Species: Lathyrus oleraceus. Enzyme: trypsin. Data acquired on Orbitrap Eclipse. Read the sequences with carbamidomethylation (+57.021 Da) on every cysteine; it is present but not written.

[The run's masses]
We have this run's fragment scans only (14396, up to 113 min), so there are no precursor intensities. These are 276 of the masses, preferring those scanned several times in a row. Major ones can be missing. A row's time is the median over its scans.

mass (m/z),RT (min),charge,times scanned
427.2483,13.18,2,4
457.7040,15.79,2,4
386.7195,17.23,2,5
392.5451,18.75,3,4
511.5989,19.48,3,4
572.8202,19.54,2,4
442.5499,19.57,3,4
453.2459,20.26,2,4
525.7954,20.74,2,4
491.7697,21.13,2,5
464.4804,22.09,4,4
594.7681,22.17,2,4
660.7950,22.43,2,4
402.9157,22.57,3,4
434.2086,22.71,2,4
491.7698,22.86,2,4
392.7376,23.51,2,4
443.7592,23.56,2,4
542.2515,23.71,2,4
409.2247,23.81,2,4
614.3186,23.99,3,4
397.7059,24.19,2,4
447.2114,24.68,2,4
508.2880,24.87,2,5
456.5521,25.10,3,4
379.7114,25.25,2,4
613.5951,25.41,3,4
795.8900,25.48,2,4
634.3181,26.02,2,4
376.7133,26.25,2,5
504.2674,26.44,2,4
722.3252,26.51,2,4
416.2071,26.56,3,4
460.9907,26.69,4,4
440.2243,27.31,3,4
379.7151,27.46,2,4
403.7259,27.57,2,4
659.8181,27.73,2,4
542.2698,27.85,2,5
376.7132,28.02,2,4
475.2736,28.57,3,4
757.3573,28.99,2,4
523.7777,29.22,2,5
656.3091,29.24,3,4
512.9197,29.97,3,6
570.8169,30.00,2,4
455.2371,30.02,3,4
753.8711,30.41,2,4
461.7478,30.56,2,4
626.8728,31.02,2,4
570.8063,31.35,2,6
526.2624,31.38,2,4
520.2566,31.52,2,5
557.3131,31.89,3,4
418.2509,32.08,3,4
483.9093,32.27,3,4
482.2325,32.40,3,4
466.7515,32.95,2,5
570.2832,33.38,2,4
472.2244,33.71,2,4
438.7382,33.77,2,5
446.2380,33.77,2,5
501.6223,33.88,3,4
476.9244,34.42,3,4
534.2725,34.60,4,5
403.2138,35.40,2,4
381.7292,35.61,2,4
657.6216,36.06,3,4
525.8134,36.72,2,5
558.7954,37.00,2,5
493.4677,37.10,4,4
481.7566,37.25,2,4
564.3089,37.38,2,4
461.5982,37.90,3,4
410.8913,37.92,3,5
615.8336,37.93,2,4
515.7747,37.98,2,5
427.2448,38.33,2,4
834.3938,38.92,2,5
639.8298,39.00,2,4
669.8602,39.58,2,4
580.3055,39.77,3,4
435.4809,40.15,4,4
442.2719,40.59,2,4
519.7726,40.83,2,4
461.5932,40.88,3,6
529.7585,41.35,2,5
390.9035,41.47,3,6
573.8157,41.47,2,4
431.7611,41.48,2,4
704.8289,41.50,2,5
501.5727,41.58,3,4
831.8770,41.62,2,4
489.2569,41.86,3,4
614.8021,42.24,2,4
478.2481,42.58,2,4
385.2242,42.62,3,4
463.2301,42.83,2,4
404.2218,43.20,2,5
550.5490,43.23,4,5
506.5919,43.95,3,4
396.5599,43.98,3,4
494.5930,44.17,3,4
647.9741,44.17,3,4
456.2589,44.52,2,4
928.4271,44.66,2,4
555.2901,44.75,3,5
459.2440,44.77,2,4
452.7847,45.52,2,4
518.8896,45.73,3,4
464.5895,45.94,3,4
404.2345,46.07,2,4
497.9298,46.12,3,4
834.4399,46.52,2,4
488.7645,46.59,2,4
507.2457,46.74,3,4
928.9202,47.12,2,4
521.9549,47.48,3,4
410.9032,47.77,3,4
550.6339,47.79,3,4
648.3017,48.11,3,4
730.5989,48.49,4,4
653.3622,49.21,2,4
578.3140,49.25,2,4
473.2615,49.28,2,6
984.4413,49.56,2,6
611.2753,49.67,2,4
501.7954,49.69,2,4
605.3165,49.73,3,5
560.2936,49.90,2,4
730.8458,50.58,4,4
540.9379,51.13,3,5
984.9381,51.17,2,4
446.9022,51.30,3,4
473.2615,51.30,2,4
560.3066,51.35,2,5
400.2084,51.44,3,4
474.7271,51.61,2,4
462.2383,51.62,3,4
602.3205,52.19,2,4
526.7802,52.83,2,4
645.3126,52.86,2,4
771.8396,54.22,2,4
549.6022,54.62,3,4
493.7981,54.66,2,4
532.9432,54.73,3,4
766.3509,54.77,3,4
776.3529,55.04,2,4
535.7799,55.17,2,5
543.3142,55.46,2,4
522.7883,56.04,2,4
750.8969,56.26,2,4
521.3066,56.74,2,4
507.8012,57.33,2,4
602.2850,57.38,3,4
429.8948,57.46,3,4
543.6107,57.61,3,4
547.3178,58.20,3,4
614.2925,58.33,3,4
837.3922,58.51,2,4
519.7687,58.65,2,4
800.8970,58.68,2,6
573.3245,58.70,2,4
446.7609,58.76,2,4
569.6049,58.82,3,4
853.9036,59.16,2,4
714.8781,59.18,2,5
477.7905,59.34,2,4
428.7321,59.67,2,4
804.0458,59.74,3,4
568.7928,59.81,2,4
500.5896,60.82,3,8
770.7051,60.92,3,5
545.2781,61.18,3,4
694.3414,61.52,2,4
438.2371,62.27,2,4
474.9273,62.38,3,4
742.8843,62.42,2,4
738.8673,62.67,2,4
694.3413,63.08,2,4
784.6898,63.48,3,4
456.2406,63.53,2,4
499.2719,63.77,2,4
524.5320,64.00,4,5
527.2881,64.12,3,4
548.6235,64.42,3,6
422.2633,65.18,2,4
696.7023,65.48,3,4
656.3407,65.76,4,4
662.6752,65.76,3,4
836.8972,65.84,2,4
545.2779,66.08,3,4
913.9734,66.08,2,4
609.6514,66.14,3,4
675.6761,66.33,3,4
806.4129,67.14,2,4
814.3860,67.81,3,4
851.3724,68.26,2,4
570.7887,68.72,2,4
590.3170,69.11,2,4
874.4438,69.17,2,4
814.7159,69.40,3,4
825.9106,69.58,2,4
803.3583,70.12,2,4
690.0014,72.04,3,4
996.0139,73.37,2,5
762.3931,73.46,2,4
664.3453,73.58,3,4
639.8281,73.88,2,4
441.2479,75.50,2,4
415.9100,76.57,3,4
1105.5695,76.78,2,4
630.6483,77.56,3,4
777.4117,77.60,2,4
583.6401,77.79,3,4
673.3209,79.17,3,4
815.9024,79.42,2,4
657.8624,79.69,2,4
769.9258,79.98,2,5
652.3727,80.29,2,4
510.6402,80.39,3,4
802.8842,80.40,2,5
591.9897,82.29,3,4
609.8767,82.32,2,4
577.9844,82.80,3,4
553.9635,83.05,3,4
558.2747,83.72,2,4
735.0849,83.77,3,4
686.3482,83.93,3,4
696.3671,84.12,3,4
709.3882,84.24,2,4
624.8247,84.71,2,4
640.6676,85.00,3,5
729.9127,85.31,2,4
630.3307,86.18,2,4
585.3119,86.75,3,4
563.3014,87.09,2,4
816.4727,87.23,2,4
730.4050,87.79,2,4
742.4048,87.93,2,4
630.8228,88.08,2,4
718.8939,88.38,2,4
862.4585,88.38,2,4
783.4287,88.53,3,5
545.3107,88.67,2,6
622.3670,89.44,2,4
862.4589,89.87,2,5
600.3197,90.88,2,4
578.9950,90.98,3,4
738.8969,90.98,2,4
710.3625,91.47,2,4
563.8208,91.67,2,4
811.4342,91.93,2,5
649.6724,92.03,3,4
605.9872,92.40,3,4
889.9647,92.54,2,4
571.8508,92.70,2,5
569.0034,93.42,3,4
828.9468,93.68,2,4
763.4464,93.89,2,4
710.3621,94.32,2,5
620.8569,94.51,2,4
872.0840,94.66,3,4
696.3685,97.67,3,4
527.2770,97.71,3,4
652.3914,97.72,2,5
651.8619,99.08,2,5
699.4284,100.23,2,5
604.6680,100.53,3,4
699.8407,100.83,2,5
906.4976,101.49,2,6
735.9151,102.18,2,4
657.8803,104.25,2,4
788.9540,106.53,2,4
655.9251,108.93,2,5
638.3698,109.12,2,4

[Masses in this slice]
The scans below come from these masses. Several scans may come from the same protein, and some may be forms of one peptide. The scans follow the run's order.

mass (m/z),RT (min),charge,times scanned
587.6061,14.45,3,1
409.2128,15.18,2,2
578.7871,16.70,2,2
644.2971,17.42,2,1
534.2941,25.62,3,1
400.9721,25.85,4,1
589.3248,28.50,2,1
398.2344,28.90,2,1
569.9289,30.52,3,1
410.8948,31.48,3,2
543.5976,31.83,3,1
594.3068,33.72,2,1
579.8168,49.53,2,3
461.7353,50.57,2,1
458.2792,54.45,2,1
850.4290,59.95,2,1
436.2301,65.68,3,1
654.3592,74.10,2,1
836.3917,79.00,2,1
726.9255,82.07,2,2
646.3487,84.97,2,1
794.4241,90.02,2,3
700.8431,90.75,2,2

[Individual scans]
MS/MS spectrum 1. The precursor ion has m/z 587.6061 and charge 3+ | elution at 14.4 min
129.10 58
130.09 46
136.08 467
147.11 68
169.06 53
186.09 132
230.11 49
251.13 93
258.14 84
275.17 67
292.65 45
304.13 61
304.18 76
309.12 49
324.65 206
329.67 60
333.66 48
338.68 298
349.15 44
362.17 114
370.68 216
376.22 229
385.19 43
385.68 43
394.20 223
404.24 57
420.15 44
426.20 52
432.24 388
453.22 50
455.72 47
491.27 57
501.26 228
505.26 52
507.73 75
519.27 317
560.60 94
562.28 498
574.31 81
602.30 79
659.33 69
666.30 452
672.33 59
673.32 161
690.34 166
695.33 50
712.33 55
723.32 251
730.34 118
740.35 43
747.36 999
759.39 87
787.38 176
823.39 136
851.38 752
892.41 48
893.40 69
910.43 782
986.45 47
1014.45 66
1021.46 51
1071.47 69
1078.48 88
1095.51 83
Proposed sequence: RFQSM(ox)GQYGQGETQK
Probability: 99%
Interpreted peaks:
ion	m/z
y1	147.11
y2	275.17
y3	376.22
y4	505.26
y5	562.28
y6	690.34
y7	747.36
y8	910.43
y8^2	455.72
y10	1095.51
b2	304.18
b3	432.24
b4	519.27
b5	666.30
b5^2	333.66
b6	723.32
b6^2	362.17
b7	851.38
b7^2	426.20
b8	1014.45
b8^2	507.73
b9	1071.47
y1-H2O	129.10
y1-NH3	130.09
y2-NH3	258.14
y6-H2O	672.33
y6-NH3	673.32
y7-NH3	730.34
y8-H2O	892.41
y8-NH3	893.40
y9-NH3	1021.46
y10-NH3	1078.48
b4-H2O	501.26
b4-H2O^2	251.13
b5-CH4SO	602.30
b5-H2O^2	324.65
b6-CH4SO	659.33
b7-CH4SO	787.38
a3	404.24
a4	491.27
a6	695.33
a7	823.39
a8	986.45
int. GQ	186.09
int. TQ	230.11
int. GQY	349.15
int. QSM(ox)G	420.15
Y immonium	136.08

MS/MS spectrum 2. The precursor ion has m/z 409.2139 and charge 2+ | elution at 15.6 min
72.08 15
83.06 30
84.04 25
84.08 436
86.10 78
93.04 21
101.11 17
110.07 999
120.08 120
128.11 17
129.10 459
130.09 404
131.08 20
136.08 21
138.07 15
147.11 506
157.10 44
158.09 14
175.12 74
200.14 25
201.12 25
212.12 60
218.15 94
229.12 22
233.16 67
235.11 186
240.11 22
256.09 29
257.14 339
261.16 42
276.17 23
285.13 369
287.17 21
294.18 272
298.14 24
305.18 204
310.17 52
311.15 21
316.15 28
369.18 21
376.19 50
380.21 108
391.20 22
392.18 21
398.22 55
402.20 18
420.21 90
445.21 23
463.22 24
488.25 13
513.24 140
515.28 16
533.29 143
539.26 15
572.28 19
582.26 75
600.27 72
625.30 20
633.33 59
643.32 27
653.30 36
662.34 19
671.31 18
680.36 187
Proposed sequence: HFLDSAK
Probability: 99%
Interpreted peaks:
ion	m/z
y1	147.11
y2	218.15
y3	305.18
y4	420.21
y5	533.29
y6	680.36
b2	285.13
b3	398.22
b4	513.24
b5	600.27
b6	671.31
y1-H2O	129.10
y1-NH3	130.09
y2-H2O	200.14
y2-NH3	201.12
y3-H2O	287.17
y4-H2O	402.20
y5-H2O	515.28
b3-H2O	380.21
b5-H2O	582.26
b6-H2O	653.30
a2	257.14
a6	643.32
int. LD	229.12
int. FL-CO	233.16
int. FL	261.16
int. LDS-H2O	298.14
int. LDS	316.15
int. FLD	376.19
int. FLDS	463.22
K-NH3 immonium	84.08
L/I immonium	86.10
K immonium	101.11
H immonium	110.07
F immonium	120.08

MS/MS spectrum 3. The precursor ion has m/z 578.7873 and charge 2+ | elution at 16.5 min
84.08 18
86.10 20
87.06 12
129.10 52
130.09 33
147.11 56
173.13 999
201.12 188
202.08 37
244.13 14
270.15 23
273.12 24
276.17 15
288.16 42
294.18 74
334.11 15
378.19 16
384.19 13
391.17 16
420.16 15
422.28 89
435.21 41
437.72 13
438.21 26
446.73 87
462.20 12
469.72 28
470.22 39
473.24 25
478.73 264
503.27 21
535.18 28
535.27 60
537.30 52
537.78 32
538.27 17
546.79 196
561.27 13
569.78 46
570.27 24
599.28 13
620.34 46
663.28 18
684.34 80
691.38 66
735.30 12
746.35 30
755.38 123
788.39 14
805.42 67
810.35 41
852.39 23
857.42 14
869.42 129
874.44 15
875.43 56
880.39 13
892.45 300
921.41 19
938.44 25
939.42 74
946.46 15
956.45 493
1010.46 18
Proposed sequence: SLSNAM(ox)DKFK
Probability: 99%
Interpreted peaks:
ion	m/z
y1	147.11
y2	294.18
y3	422.28
y4	537.30
y5	684.34
y6	755.38
y6^2	378.19
y7	869.42
y7^2	435.21
y8	956.45
y8^2	478.73
y9^2	535.27
b2	201.12
b3	288.16
b5	473.24
b7	735.30
b9	1010.46
y1-H2O	129.10
y1-NH3	130.09
y2-H2O	276.17
y5-CH4SO	620.34
y6-CH4SO	691.38
y7-CH4SO	805.42
y7-NH3	852.39
y8-CH4SO	892.45
y8-H2O	938.44
y8-NH3	939.42
y8-CH4SO^2	446.73
y8-H2O^2	469.72
y8-NH3^2	470.22
y9-CH4SO^2	503.27
b3-H2O	270.15
b4-H2O	384.19
b9-CH4SO	946.46
a2	173.13
prec-CH4SO^2	546.79
prec-H2O^2	569.78
prec-NH3^2	570.27
int. SN	202.08
int. DK	244.13
int. SNA	273.12
int. AM(ox)D	334.11
int. M(ox)DK	391.17
int. SNAM(ox)	420.16
int. AM(ox)DK	462.20
K-NH3 immonium	84.08
L/I immonium	86.10
N immonium	87.06

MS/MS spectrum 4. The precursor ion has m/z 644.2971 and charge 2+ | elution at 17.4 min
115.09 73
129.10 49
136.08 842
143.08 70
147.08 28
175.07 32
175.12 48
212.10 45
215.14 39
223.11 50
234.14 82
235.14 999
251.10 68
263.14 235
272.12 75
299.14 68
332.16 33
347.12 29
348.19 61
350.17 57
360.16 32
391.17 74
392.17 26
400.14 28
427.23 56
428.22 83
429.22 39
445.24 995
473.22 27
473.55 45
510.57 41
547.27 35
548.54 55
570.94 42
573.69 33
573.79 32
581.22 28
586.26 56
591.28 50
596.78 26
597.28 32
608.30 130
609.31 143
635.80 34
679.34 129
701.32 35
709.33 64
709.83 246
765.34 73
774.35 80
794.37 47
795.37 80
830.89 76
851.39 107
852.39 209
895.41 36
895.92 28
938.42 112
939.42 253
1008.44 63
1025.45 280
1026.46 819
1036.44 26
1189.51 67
Proposed sequence: VYSSGDAYPNSK
Probability: 99%
Interpreted peaks:
ion	m/z
y2	234.14
y3	348.19
y4	445.24
y5	608.30
y6	679.34
y7	794.37
y8	851.39
y9	938.42
y10	1025.45
b2	263.14
b3	350.17
y1-H2O	129.10
y4-H2O	427.23
y5-NH3	591.28
b3-H2O	332.16
b10-H2O	1036.44
a2	235.14
int. SS-CO	147.08
int. SS	175.07
int. PN	212.10
int. YS-CO	223.11
int. YS	251.10
int. PNS	299.14
int. SSGD	347.12
Y immonium	136.08

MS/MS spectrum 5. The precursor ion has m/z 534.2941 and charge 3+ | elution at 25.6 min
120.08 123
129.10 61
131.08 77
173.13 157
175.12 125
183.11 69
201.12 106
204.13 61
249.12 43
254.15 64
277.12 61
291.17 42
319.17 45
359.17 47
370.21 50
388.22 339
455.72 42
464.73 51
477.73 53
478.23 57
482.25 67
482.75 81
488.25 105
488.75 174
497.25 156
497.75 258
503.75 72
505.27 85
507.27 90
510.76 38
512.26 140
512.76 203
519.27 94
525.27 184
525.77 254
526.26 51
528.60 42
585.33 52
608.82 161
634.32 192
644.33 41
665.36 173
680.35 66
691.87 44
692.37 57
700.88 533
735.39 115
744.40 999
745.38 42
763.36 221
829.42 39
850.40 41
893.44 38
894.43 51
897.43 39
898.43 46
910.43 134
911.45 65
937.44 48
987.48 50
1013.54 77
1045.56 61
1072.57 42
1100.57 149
Proposed sequence: ISALSNDRDKLPSGK
Probability: 99%
Interpreted peaks:
ion	m/z
y2	204.13
y3	291.17
y4	388.22
y11^2	608.82
y12^2	665.36
y13^2	700.88
y14^2	744.40
b2	201.12
b10	1100.57
y1-H2O	129.10
y4-H2O	370.21
y13-H2O^2	691.87
y13-NH3^2	692.37
y14-H2O^2	735.39
b2-H2O	183.11
b3-H2O	254.15
b9-H2O^2	477.73
b9-NH3^2	478.23
a2	173.13
a10	1072.57
Likely also present: SAFEESVGSR/2 at m/z 534.75, with y1 175.12, y3 319.17, y5 505.27, y6 634.32, y7 763.36, y8 910.43

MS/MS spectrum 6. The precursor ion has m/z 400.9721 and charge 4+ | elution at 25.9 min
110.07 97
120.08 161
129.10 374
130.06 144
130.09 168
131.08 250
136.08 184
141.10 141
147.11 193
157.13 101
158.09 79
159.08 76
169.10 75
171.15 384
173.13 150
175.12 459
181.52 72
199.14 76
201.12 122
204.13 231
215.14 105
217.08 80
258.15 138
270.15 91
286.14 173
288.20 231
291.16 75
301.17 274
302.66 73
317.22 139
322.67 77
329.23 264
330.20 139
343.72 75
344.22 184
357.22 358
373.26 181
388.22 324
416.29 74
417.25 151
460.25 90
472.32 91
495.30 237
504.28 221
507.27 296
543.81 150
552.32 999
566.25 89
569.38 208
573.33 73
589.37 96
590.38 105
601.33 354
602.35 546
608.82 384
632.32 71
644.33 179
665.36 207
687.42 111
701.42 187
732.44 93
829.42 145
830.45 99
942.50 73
Same neutral mass as scan 5, at another charge and at about the same time. The peaks in common include that scan's b2, y2, y3, y4, y11^2 and y12^2.
Proposed sequence: ISALSNDRDKLPSGK
Probability: 99%
Interpreted peaks:
ion	m/z
y1	147.11
y2	204.13
y3	291.16
y4	388.22
y11^2	608.82
y12^2	665.36
b2	201.12
y1-H2O	129.10
y1-NH3	130.09
a2	173.13
Likely also present: VVGEVLGK/2 at m/z 400.75, with b2 199.14, y3 317.22, y4 416.29, y6 602.35, y7 701.42

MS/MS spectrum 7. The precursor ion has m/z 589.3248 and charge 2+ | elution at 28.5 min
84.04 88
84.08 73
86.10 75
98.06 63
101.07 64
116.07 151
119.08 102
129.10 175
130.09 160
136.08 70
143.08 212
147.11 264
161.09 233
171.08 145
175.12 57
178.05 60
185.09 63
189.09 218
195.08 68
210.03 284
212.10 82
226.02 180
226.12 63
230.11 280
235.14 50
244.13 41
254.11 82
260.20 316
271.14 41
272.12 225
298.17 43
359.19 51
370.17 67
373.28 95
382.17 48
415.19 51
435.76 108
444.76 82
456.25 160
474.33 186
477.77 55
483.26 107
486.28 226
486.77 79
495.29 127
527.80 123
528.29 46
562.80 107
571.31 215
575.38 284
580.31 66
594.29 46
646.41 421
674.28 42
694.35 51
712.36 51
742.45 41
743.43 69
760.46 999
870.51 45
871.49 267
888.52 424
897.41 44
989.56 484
Proposed sequence: STTQNATTILK
Probability: 99%
Interpreted peaks:
ion	m/z
y1	147.11
y2	260.20
y3	373.28
y4	474.33
y5	575.38
y6	646.41
y7	760.46
y8	888.52
y8^2	444.76
y9	989.56
y9^2	495.29
b2	189.09
y1-H2O	129.10
y1-NH3	130.09
y7-H2O	742.45
y7-NH3	743.43
y8-H2O	870.51
y8-NH3	871.49
y8-H2O^2	435.76
y9-H2O^2	486.28
y9-NH3^2	486.77
b2-H2O	171.08
b3-H2O	272.12
a2	161.09
int. TQ-H2O	212.10
int. TQ	230.11
int. TQNA	415.19
Q-NH3 immonium	84.04
K-NH3 immonium	84.08
L/I immonium	86.10
Q immonium	101.07

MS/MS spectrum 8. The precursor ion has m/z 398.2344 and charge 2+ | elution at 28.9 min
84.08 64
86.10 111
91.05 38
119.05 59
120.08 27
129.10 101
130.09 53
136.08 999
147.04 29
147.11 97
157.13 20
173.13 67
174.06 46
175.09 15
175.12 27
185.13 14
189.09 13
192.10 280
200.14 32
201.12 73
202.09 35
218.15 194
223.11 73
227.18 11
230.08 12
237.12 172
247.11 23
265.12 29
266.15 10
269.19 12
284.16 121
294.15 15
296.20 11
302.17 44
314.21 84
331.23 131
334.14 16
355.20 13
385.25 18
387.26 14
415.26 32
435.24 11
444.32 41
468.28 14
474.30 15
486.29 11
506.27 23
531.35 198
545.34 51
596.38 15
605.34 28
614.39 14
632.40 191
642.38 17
Proposed sequence: YTSLLAK
Probability: 99%
Interpreted peaks:
ion	m/z
y1	147.11
y2	218.15
y3	331.23
y4	444.32
y5	531.35
y6	632.40
b2	265.12
y1-H2O	129.10
y1-NH3	130.09
y2-H2O	200.14
y2-NH3	201.12
y3-NH3	314.21
y6-H2O	614.39
b2-H2O	247.11
b3-H2O	334.14
a2	237.12
int. LA-CO	157.13
int. LA	185.13
int. TS	189.09
int. LL	227.18
int. TSL-H2O	284.16
int. TSL	302.17
int. SLLA	385.25
int. TSLL	415.26
K-NH3 immonium	84.08
L/I immonium	86.10
Y immonium	136.08

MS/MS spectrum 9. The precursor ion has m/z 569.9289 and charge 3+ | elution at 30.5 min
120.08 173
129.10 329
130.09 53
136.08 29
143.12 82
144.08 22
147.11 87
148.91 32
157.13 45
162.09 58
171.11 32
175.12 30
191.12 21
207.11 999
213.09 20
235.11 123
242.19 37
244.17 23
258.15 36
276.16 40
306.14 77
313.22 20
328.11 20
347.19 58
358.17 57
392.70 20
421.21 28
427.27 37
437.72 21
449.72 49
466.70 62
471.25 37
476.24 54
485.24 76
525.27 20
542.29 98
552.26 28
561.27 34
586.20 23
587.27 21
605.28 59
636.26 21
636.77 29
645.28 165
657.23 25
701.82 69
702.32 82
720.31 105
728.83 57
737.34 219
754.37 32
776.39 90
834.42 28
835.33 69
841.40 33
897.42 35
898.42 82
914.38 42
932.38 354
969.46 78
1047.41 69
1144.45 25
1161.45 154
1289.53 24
Proposed sequence: SFALKNDPDDEEAEK
Probability: 99%
Interpreted peaks:
ion	m/z
y1	147.11
y2	276.16
y3	347.19
y4	476.24
y5	605.28
y6	720.31
y7	835.33
y8	932.38
y8^2	466.70
y9	1047.41
y10	1161.45
y11^2	645.28
y12^2	701.82
y13^2	737.34
b2	235.11
b3	306.14
b7	776.39
y1-H2O	129.10
y1-NH3	130.09
y2-H2O	258.15
y5-H2O	587.27
y8-H2O	914.38
y11-NH3^2	636.77
y13-NH3^2	728.83
a2	207.11
int. DP	213.09
int. LK	242.19
int. ALK	313.22
int. DPD	328.11
int. KND	358.17
int. ALKN	427.27
int. LKND	471.25
int. PDDEE	586.20
int. PDDEEA	657.23
F immonium	120.08
y12^2 isotope	702.32

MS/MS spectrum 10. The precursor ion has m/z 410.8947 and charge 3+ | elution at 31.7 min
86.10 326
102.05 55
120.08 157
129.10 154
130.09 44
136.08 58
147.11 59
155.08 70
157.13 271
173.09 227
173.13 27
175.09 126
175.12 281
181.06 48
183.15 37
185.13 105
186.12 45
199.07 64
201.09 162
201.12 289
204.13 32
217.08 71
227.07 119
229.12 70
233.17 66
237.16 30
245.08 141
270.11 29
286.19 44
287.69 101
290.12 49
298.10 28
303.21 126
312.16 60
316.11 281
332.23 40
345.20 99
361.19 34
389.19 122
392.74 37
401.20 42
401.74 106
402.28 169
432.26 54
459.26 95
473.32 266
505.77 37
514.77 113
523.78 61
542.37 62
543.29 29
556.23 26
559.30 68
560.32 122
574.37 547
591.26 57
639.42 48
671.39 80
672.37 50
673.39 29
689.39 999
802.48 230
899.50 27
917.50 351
Proposed sequence: LAEDIDTAVKR
Probability: 99%
Interpreted peaks:
ion	m/z
y1	175.12
y2	303.21
y3	402.28
y4	473.32
y4^2	237.16
y5	574.37
y5^2	287.69
y6	689.39
y6^2	345.20
y7	802.48
y7^2	401.74
y8	917.50
y8^2	459.26
y9^2	523.78
y10^2	559.30
b2	185.13
y2-NH3	286.19
y6-H2O	671.39
y6-NH3	672.37
y7-H2O^2	392.74
y8-H2O	899.50
y9-H2O^2	514.77
a2	157.13
int. TA-H2O	155.08
int. TA	173.09
int. DT-H2O	199.07
int. AE	201.09
int. DI-CO	201.12
int. DT	217.08
int. ED-H2O	227.07
int. DI	229.12
int. ED	245.08
int. AED-H2O	298.10
int. AED	316.11
int. IDTA	401.20
L/I immonium	86.10
E immonium	102.05

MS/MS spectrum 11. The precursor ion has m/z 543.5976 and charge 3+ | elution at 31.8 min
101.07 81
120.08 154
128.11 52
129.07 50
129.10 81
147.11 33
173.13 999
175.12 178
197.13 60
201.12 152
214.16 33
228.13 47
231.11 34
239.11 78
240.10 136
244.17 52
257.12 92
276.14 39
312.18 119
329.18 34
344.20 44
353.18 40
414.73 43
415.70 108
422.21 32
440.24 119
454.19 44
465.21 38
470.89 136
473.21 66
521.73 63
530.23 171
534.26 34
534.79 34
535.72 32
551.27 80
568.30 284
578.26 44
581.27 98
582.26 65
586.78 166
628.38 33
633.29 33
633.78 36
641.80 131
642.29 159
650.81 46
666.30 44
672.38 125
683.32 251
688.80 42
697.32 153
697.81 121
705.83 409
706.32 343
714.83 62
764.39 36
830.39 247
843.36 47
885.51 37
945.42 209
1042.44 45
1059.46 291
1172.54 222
Proposed sequence: TVQQLNDFDQQHR
Probability: 99%
Interpreted peaks:
ion	m/z
y1	175.12
y2	312.18
y3	440.24
y4	568.30
y5	683.32
y6	830.39
y6^2	415.70
y7	945.42
y7^2	473.21
y8	1059.46
y8^2	530.23
y9	1172.54
y9^2	586.78
y10^2	650.81
y11^2	714.83
b2	201.12
b3	329.18
y4-NH3	551.27
y4-NH3^2	276.14
y5-NH3	666.30
y8-NH3	1042.44
y8-NH3^2	521.73
y9-NH3^2	578.26
y10-H2O^2	641.80
y10-NH3^2	642.29
y11-H2O^2	705.83
y11-NH3^2	706.32
a2	173.13
int. VQ	228.13
int. QQ	257.12
Q immonium	101.07
F immonium	120.08

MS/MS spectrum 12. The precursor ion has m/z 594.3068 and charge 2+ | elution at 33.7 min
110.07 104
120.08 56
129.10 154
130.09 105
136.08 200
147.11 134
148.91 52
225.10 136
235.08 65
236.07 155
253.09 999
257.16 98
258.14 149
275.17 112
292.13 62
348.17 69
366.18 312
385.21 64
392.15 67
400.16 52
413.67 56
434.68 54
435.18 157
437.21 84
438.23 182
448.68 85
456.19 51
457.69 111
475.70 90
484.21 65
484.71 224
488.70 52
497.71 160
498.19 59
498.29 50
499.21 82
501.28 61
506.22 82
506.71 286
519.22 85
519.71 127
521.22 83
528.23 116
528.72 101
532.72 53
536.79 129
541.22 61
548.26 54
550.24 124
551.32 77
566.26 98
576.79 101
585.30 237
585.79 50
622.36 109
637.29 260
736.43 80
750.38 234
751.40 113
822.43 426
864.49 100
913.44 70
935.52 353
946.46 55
Proposed sequence: DHLAEALYQK
Probability: 99%
Interpreted peaks:
ion	m/z
y1	147.11
y2	275.17
y3	438.23
y4	551.32
y5	622.36
y6	751.40
y7	822.43
y8	935.52
y9^2	536.79
b2	253.09
b3	366.18
b4	437.21
b5	566.26
b6	637.29
b7	750.38
b8	913.44
y1-H2O	129.10
y1-NH3	130.09
y2-H2O	257.16
y2-NH3	258.14
b2-H2O	235.08
b3-H2O	348.17
a2	225.10
prec-H2O^2	585.30
prec-NH3^2	585.79
int. YQ	292.13
int. LAEA	385.21
H immonium	110.07
Y immonium	136.08

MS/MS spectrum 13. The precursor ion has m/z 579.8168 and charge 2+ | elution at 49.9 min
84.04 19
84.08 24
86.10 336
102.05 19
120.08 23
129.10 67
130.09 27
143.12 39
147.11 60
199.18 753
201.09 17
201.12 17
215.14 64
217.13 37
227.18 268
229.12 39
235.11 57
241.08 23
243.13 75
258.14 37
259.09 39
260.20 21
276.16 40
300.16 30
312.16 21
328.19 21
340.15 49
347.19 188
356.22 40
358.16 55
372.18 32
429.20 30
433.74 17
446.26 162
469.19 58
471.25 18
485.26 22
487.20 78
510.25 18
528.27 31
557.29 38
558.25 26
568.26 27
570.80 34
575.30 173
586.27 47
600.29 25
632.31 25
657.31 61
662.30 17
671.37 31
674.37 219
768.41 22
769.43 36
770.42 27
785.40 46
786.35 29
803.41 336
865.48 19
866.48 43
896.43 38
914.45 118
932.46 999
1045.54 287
Proposed sequence: ILEEVEVAEK
Probability: 99%
Interpreted peaks:
ion	m/z
y1	147.11
y2	276.16
y3	347.19
y4	446.26
y5	575.30
y6	674.37
y7	803.41
y8	932.46
y9	1045.54
b2	227.18
b3	356.22
b4	485.26
y1-H2O	129.10
y1-NH3	130.09
y2-H2O	258.14
y5-H2O	557.29
y7-H2O	785.40
y8-H2O	914.45
a2	199.18
int. AE	201.09
int. EV-CO	201.12
int. LE-CO	215.14
int. EV	229.12
int. EE-H2O	241.08
int. LE	243.13
int. EE	259.09
int. EVA	300.16
int. VEV	328.19
int. EEV-H2O	340.15
int. EEV	358.16
int. LEE	372.18
int. EVAE	429.20
int. LEEV	471.25
int. EEVE	487.20
E-H2O immonium	84.04
K-NH3 immonium	84.08
L/I immonium	86.10
E immonium	102.05

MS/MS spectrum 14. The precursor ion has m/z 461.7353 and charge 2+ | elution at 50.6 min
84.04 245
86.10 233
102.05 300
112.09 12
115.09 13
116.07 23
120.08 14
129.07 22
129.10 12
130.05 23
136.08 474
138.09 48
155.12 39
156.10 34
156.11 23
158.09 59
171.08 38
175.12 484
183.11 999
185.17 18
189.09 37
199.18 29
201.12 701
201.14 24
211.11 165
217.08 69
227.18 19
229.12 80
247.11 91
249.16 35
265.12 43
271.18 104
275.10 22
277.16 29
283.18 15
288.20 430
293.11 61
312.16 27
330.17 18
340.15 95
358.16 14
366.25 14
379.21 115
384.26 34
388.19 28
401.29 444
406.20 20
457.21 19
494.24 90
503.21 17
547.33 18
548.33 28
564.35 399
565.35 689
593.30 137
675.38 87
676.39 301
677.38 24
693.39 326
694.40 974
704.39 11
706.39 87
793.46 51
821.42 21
Proposed sequence: TDIVDGFR
Probability: 99%
Interpreted peaks:
ion	m/z
y1	175.12
y3	379.21
y4	494.24
y5	593.30
y6	706.39
y7	821.42
b2	217.08
b3	330.17
y1-NH3	158.09
b3-H2O	312.16
a2	189.09
L/I immonium	86.10
R-NH3 immonium	112.09
F immonium	120.08
Likely also present: EVEYLLR/2 at m/z 461.26, with b2 229.12, y2 288.20, b3 358.16, y3 401.29, y4 564.35, y5 693.39

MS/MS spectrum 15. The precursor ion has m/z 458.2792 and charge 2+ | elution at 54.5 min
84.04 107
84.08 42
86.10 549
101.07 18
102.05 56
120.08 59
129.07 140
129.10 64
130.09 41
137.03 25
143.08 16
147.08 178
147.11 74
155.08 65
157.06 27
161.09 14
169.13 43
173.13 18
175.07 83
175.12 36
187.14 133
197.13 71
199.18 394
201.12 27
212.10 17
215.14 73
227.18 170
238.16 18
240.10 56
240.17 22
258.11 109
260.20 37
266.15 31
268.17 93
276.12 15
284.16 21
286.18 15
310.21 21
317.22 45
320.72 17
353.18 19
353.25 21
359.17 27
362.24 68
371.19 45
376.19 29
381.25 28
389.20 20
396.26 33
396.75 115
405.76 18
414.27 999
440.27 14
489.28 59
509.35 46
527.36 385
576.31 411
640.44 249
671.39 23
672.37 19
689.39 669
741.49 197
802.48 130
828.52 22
Proposed sequence: SSTLIPGIK
Probability: 99%
Interpreted peaks:
ion	m/z
y1	147.11
y2	260.20
y3	317.22
y4	414.27
y5	527.36
y6	640.44
y6^2	320.72
y7	741.49
y8	828.52
b2	175.07
b3	276.12
b4	389.20
y1-H2O	129.10
y1-NH3	130.09
y4-H2O	396.26
y7-H2O^2	362.24
y8-H2O^2	405.76
b2-H2O	157.06
b3-H2O	258.11
b4-H2O	371.19
a2	147.08
int. PG	155.08
int. TL-CO	187.14
int. TL-H2O	197.13
int. TL	215.14
int. IPG	268.17
int. LIPG	381.25
K-NH3 immonium	84.08
L/I immonium	86.10
Likely also present: ILISLNSR/2 at m/z 458.28, with y1 175.12, b2 227.18, y3 376.19, y4 489.28, y5 576.31, y6 689.39, y7 802.48

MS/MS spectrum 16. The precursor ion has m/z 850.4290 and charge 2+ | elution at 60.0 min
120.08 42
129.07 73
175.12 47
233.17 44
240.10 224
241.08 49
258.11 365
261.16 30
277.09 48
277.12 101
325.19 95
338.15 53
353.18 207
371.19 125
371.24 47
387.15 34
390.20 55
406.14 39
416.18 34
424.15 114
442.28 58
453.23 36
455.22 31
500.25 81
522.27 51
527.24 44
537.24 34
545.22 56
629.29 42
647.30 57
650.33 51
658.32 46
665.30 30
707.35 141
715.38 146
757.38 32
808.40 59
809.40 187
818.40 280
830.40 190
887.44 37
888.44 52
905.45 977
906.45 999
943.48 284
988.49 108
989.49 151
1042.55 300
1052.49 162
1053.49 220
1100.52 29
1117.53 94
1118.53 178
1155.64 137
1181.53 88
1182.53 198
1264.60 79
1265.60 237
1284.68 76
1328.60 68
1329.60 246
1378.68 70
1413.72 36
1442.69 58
Proposed sequence: ASQEEIVLDGSEAPVR
Probability: 99%
Interpreted peaks:
ion	m/z
y1	175.12
y3	371.24
y4	442.28
y7	715.38
y8	830.40
y9	943.48
y10	1042.55
y11	1155.64
y12	1284.68
y13	1413.72
b4	416.18
b5	545.22
b7	757.38
int. QEE	387.15

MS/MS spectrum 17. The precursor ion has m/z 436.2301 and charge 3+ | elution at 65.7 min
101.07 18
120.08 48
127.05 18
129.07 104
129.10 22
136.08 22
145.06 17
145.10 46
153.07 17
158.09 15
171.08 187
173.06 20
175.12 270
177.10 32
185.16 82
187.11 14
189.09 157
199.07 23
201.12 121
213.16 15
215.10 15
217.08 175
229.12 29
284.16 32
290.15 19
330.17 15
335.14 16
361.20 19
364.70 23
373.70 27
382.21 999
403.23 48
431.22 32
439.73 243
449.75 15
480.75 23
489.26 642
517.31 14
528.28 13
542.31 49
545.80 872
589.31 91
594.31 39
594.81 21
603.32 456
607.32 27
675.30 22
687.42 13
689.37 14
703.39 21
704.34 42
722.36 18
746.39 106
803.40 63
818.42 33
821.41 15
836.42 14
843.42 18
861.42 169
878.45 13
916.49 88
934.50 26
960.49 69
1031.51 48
Relative to scan 14, this peptide measures about 384.21 Da heavier. Shared peaks include that scan's b2, b3 and y1. Moved by the same mass: scan 14's y4 to 878.45 (y7 here).
Proposed sequence: TDIVDGFRLDR
Probability: 99%
Interpreted peaks:
ion	m/z
y1	175.12
y2	290.15
y3	403.23
y6^2	382.21
y7	878.45
y7^2	439.73
y8^2	489.26
y9^2	545.80
y10^2	603.32
b2	217.08
b3	330.17
y1-NH3	158.09
y4-NH3	542.31
y5-NH3	689.37
y6-NH3	746.39
y6-NH3^2	373.70
y7-NH3	861.42
y7-NH3^2	431.22
y8-NH3	960.49
y8-NH3^2	480.75
y10-H2O^2	594.31
y10-NH3^2	594.81
b2-H2O	199.07
a2	189.09
int. DG-CO	145.06
int. DG	173.06
int. IV-CO	185.16
int. VD-CO	187.11
int. DI-CO	201.12
int. IV	213.16
int. VD	215.10
int. DI	229.12
int. GFR	361.20
F immonium	120.08

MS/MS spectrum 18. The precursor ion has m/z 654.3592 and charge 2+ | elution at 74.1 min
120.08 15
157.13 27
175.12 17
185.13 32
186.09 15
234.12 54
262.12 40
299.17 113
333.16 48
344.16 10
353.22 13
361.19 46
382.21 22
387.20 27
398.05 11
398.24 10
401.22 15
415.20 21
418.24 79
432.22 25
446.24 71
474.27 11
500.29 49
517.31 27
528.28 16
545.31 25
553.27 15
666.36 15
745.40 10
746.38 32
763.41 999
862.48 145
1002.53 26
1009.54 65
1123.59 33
Proposed sequence: LANFVPLTNYR
Probability: 99%
Interpreted peaks:
ion	m/z
y1	175.12
y4	553.27
y5	666.36
y6	763.41
y6^2	382.21
y7	862.48
y8	1009.54
y9	1123.59
b2	185.13
b3	299.17
b4	446.24
b5	545.31
y6-H2O	745.40
y6-NH3	746.38
b5-NH3	528.28
a2	157.13
a4	418.24
a5	517.31
int. AN	186.09
int. NF-CO	234.12
int. NF	262.12
int. ANF	333.16
int. NFV	361.19
int. ANFV	432.22
F immonium	120.08

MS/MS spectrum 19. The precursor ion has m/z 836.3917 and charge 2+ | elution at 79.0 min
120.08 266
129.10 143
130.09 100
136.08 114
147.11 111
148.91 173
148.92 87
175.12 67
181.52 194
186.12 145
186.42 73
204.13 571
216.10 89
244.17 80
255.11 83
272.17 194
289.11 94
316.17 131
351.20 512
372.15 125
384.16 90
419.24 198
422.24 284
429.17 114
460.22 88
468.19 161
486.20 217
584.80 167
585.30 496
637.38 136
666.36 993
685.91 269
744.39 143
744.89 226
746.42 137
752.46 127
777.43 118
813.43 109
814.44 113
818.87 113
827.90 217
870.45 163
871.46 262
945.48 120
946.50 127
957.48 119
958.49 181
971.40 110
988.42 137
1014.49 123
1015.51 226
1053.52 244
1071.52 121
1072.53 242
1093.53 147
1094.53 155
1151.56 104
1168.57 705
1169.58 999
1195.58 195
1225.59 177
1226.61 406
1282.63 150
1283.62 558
Proposed sequence: SSGGTGGPGGSGFPFAFGK
Probability: 99%
Interpreted peaks:
ion	m/z
y1	147.11
y2	204.13
y3	351.20
y4	422.24
y6	666.36
y7	813.43
y8	870.45
y9	957.48
y10	1014.49
y11	1071.52
y12	1168.57
y12^2	584.80
y13	1225.59
y14	1282.63
b4	289.11
y1-H2O	129.10
y1-NH3	130.09
y2-H2O	186.12
y11-H2O	1053.52
y12-NH3	1151.56
b5-H2O	372.15
b6-H2O	429.17
b7-H2O	486.20
b13-H2O	988.42
int. GGT	216.10
int. PFA	316.17
F immonium	120.08
y7 isotope	814.44

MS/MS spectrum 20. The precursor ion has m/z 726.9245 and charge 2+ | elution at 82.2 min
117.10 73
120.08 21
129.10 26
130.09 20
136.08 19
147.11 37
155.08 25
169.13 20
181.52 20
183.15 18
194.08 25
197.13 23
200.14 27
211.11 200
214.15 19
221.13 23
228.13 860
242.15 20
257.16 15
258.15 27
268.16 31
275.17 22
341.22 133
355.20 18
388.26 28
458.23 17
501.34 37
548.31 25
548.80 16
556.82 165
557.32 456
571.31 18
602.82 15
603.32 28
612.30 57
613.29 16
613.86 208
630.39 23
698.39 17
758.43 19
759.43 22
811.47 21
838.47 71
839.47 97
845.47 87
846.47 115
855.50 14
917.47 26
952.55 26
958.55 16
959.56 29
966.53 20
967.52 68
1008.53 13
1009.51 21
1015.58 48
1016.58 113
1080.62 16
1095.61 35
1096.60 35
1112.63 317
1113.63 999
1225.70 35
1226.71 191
Proposed sequence: VQLPGLSQELLQK
Probability: 99%
Interpreted peaks:
ion	m/z
y1	147.11
y2	275.17
y3	388.26
y4	501.34
y5	630.39
y6	758.43
y7	845.47
y8	958.55
y9	1015.58
y10	1112.63
y10^2	556.82
b2	228.13
b3	341.22
y1-H2O	129.10
y1-NH3	130.09
y2-H2O	257.16
y2-NH3	258.15
y10-NH3	1095.61
b2-NH3	211.11
a2	200.14
int. PG	155.08
int. QL-CO	214.15
int. QL	242.15
int. LPG	268.16
int. PGLS	355.20
int. LSQE	458.23
int. PGLSQE	612.30

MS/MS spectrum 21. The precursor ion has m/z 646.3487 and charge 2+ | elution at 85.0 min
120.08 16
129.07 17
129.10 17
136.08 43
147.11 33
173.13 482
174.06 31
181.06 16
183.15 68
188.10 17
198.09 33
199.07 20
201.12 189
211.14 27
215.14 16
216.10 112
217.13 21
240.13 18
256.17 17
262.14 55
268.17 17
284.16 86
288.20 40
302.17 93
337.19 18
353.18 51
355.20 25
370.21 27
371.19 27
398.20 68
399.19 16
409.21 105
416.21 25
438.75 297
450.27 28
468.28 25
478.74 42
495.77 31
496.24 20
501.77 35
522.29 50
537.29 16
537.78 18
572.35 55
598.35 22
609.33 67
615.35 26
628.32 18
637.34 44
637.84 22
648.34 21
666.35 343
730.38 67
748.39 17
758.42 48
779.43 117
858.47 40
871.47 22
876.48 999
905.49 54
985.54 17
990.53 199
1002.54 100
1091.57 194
Proposed sequence: SLTNPIGSIFDK
Probability: 99%
Interpreted peaks:
ion	m/z
y1	147.11
y2	262.14
y3	409.21
y4	522.29
y5	609.33
y6	666.35
y7	779.43
y8	876.48
y8^2	438.75
y9	990.53
y9^2	495.77
y10	1091.57
b2	201.12
b3	302.17
b4	416.21
y1-H2O	129.10
y6-H2O	648.34
y8-H2O	858.47
y10-H2O^2	537.29
y10-NH3^2	537.78
b3-H2O	284.16
b4-H2O	398.20
b4-NH3	399.19
b5-NH3	496.24
a2	173.13
prec-H2O^2	637.34
prec-NH3^2	637.84
int. PI-CO	183.15
int. TN-CO	188.10
int. TN-H2O	198.09
int. PI	211.14
int. LT	215.14
int. TN	216.10
int. PIG	268.17
int. PIGS	355.20
int. PIGSI	468.28
int. PIGSIF	615.35
F immonium	120.08

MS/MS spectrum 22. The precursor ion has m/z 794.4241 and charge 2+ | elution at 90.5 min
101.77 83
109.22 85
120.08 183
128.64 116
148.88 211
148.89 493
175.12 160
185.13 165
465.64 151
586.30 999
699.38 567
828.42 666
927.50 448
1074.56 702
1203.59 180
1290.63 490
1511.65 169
Proposed sequence: ALLSEFVEIPAENR
Probability: 99%
Interpreted peaks:
ion	m/z
y1	175.12
y5	586.30
y6	699.38
y7	828.42
y8	927.50
y9	1074.56
y10	1203.59
y11	1290.63
b2	185.13
F immonium	120.08

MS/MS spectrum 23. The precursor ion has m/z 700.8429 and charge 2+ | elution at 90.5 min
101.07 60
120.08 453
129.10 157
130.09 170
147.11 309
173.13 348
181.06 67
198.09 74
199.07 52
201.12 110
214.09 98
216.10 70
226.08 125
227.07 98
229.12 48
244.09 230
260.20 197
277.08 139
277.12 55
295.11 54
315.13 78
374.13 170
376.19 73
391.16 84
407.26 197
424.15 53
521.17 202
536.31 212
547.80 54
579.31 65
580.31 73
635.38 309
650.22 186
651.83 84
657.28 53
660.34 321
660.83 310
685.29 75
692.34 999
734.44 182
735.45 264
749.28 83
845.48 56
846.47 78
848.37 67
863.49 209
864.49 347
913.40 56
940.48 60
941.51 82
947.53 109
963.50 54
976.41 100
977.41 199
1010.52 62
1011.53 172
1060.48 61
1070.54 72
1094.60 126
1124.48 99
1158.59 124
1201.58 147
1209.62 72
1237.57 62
Proposed sequence: QDFM(ox)EVVEFLK
Probability: 99%
Interpreted peaks:
ion	m/z
y1	147.11
y2	260.20
y3	407.26
y4	536.31
y5	635.38
y6	734.44
y7	863.49
y8	1010.52
b2	244.09
b3	391.16
y1-H2O	129.10
y1-NH3	130.09
y7-H2O	845.48
b2-H2O	226.08
b2-NH3	227.07
b3-NH3	374.13
b4-NH3	521.17
b5-NH3	650.22
b6-NH3	749.28
b8-H2O	976.41
a1	101.07
a2	216.10
int. EV-CO	201.12
int. EV	229.12
int. M(ox)E	277.08
int. EF	277.12
int. FM(ox)	295.11
int. VEF	376.19
int. FM(ox)E	424.15
F immonium	120.08

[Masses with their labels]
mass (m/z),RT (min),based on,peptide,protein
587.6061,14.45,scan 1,RFQSM(ox)GQYGQGETQK,LOW protein: ammonium transporter 1-like protein (A0A9D4WAY2)
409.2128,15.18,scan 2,HFLDSAK,Amine oxidase domain-containing protein (A0A9D5BPR0)
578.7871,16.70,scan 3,SLSNAM(ox)DKFK,Uncharacterized protein (A0A9D5A426)
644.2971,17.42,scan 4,VYSSGDAYPNSK,Tripeptidyl-peptidase 2 (A0A9D5A9N1)
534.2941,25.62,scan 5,ISALSNDRDKLPSGK,Tripeptidyl-peptidase 2 (A0A9D5A9N1)
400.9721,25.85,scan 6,ISALSNDRDKLPSGK,Tripeptidyl-peptidase 2 (A0A9D5A9N1)
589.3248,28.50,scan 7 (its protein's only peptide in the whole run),STTQNATTILK,Uncharacterized protein (A0A9D4ZZE5) (rests on one peptide)
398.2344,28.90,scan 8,YTSLLAK,Tripeptidyl-peptidase 2 (A0A9D5A9N1)
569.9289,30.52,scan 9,SFALKNDPDDEEAEK,Tripeptidyl-peptidase 2 (A0A9D5A9N1)
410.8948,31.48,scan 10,LAEDIDTAVKR,ATP-dependent zinc metalloprotease FTSH 2 (A0A9D4ZU44)
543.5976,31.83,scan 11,TVQQLNDFDQQHR,Tripeptidyl-peptidase 2 (A0A9D5A9N1)
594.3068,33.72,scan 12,DHLAEALYQK,Tripeptidyl-peptidase 2 (A0A9D5A9N1)
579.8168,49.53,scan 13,ILEEVEVAEK,"Photosystem II repair protein PSB27-H1, chloroplastic (A0A9D4VHL1)"
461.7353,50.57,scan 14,TDIVDGFR,Amine oxidase domain-containing protein (A0A9D5BPR0)
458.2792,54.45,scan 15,SSTLIPGIK,Tripeptidyl-peptidase 2 (A0A9D5A9N1)
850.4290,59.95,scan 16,ASQEEIVLDGSEAPVR,Tripeptidyl-peptidase 2 (A0A9D5A9N1)
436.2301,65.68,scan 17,TDIVDGFRLDR,Amine oxidase domain-containing protein (A0A9D5BPR0)
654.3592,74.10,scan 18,LANFVPLTNYR,Tripeptidyl-peptidase 2 (A0A9D5A9N1)
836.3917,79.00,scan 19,SSGGTGGPGGSGFPFAFGK,a variant or close relative of ATP-dependent zinc metalloprotease FTSH 2 (A0A9D4ZU44)
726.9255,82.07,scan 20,VQLPGLSQELLQK,ATP-dependent zinc metalloprotease FTSH 2 (A0A9D4ZU44)
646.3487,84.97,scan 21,SLTNPIGSIFDK,Amine oxidase domain-containing protein (A0A9D5BPR0)
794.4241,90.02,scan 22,ALLSEFVEIPAENR,ATP-dependent zinc metalloprotease FTSH 2 (A0A9D4ZU44)
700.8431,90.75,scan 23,QDFM(ox)EVVEFLK,ATP-dependent zinc metalloprotease FTSH 2 (A0A9D4ZU44)

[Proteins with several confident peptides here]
- Scans 2, 14, 17 and 21: 4 peptides of Amine oxidase domain-containing protein (KIW84_015059, A0A9D5BPR0). These scans cover residues 84-94 and 141-159 of its 330 residues.
- Scans 4, 5, 6, 8, 9, 11, 12, 15, 16 and 18: 9 peptides of Tripeptidyl-peptidase 2 (KIW84_065364, A0A9D5A9N1). These scans cover residues 251-263, 327-337, 878-893, 925-939, 988-999, 1060-1068, 1188-1194, 1234-1248 and 1258-1267 of its 1397 residues.
- Scans 10, 19, 20, 22 and 23: 5 peptides of ATP-dependent zinc metalloprotease FTSH 2 (KIW84_072256, A0A9D4ZU44) or of its close relatives.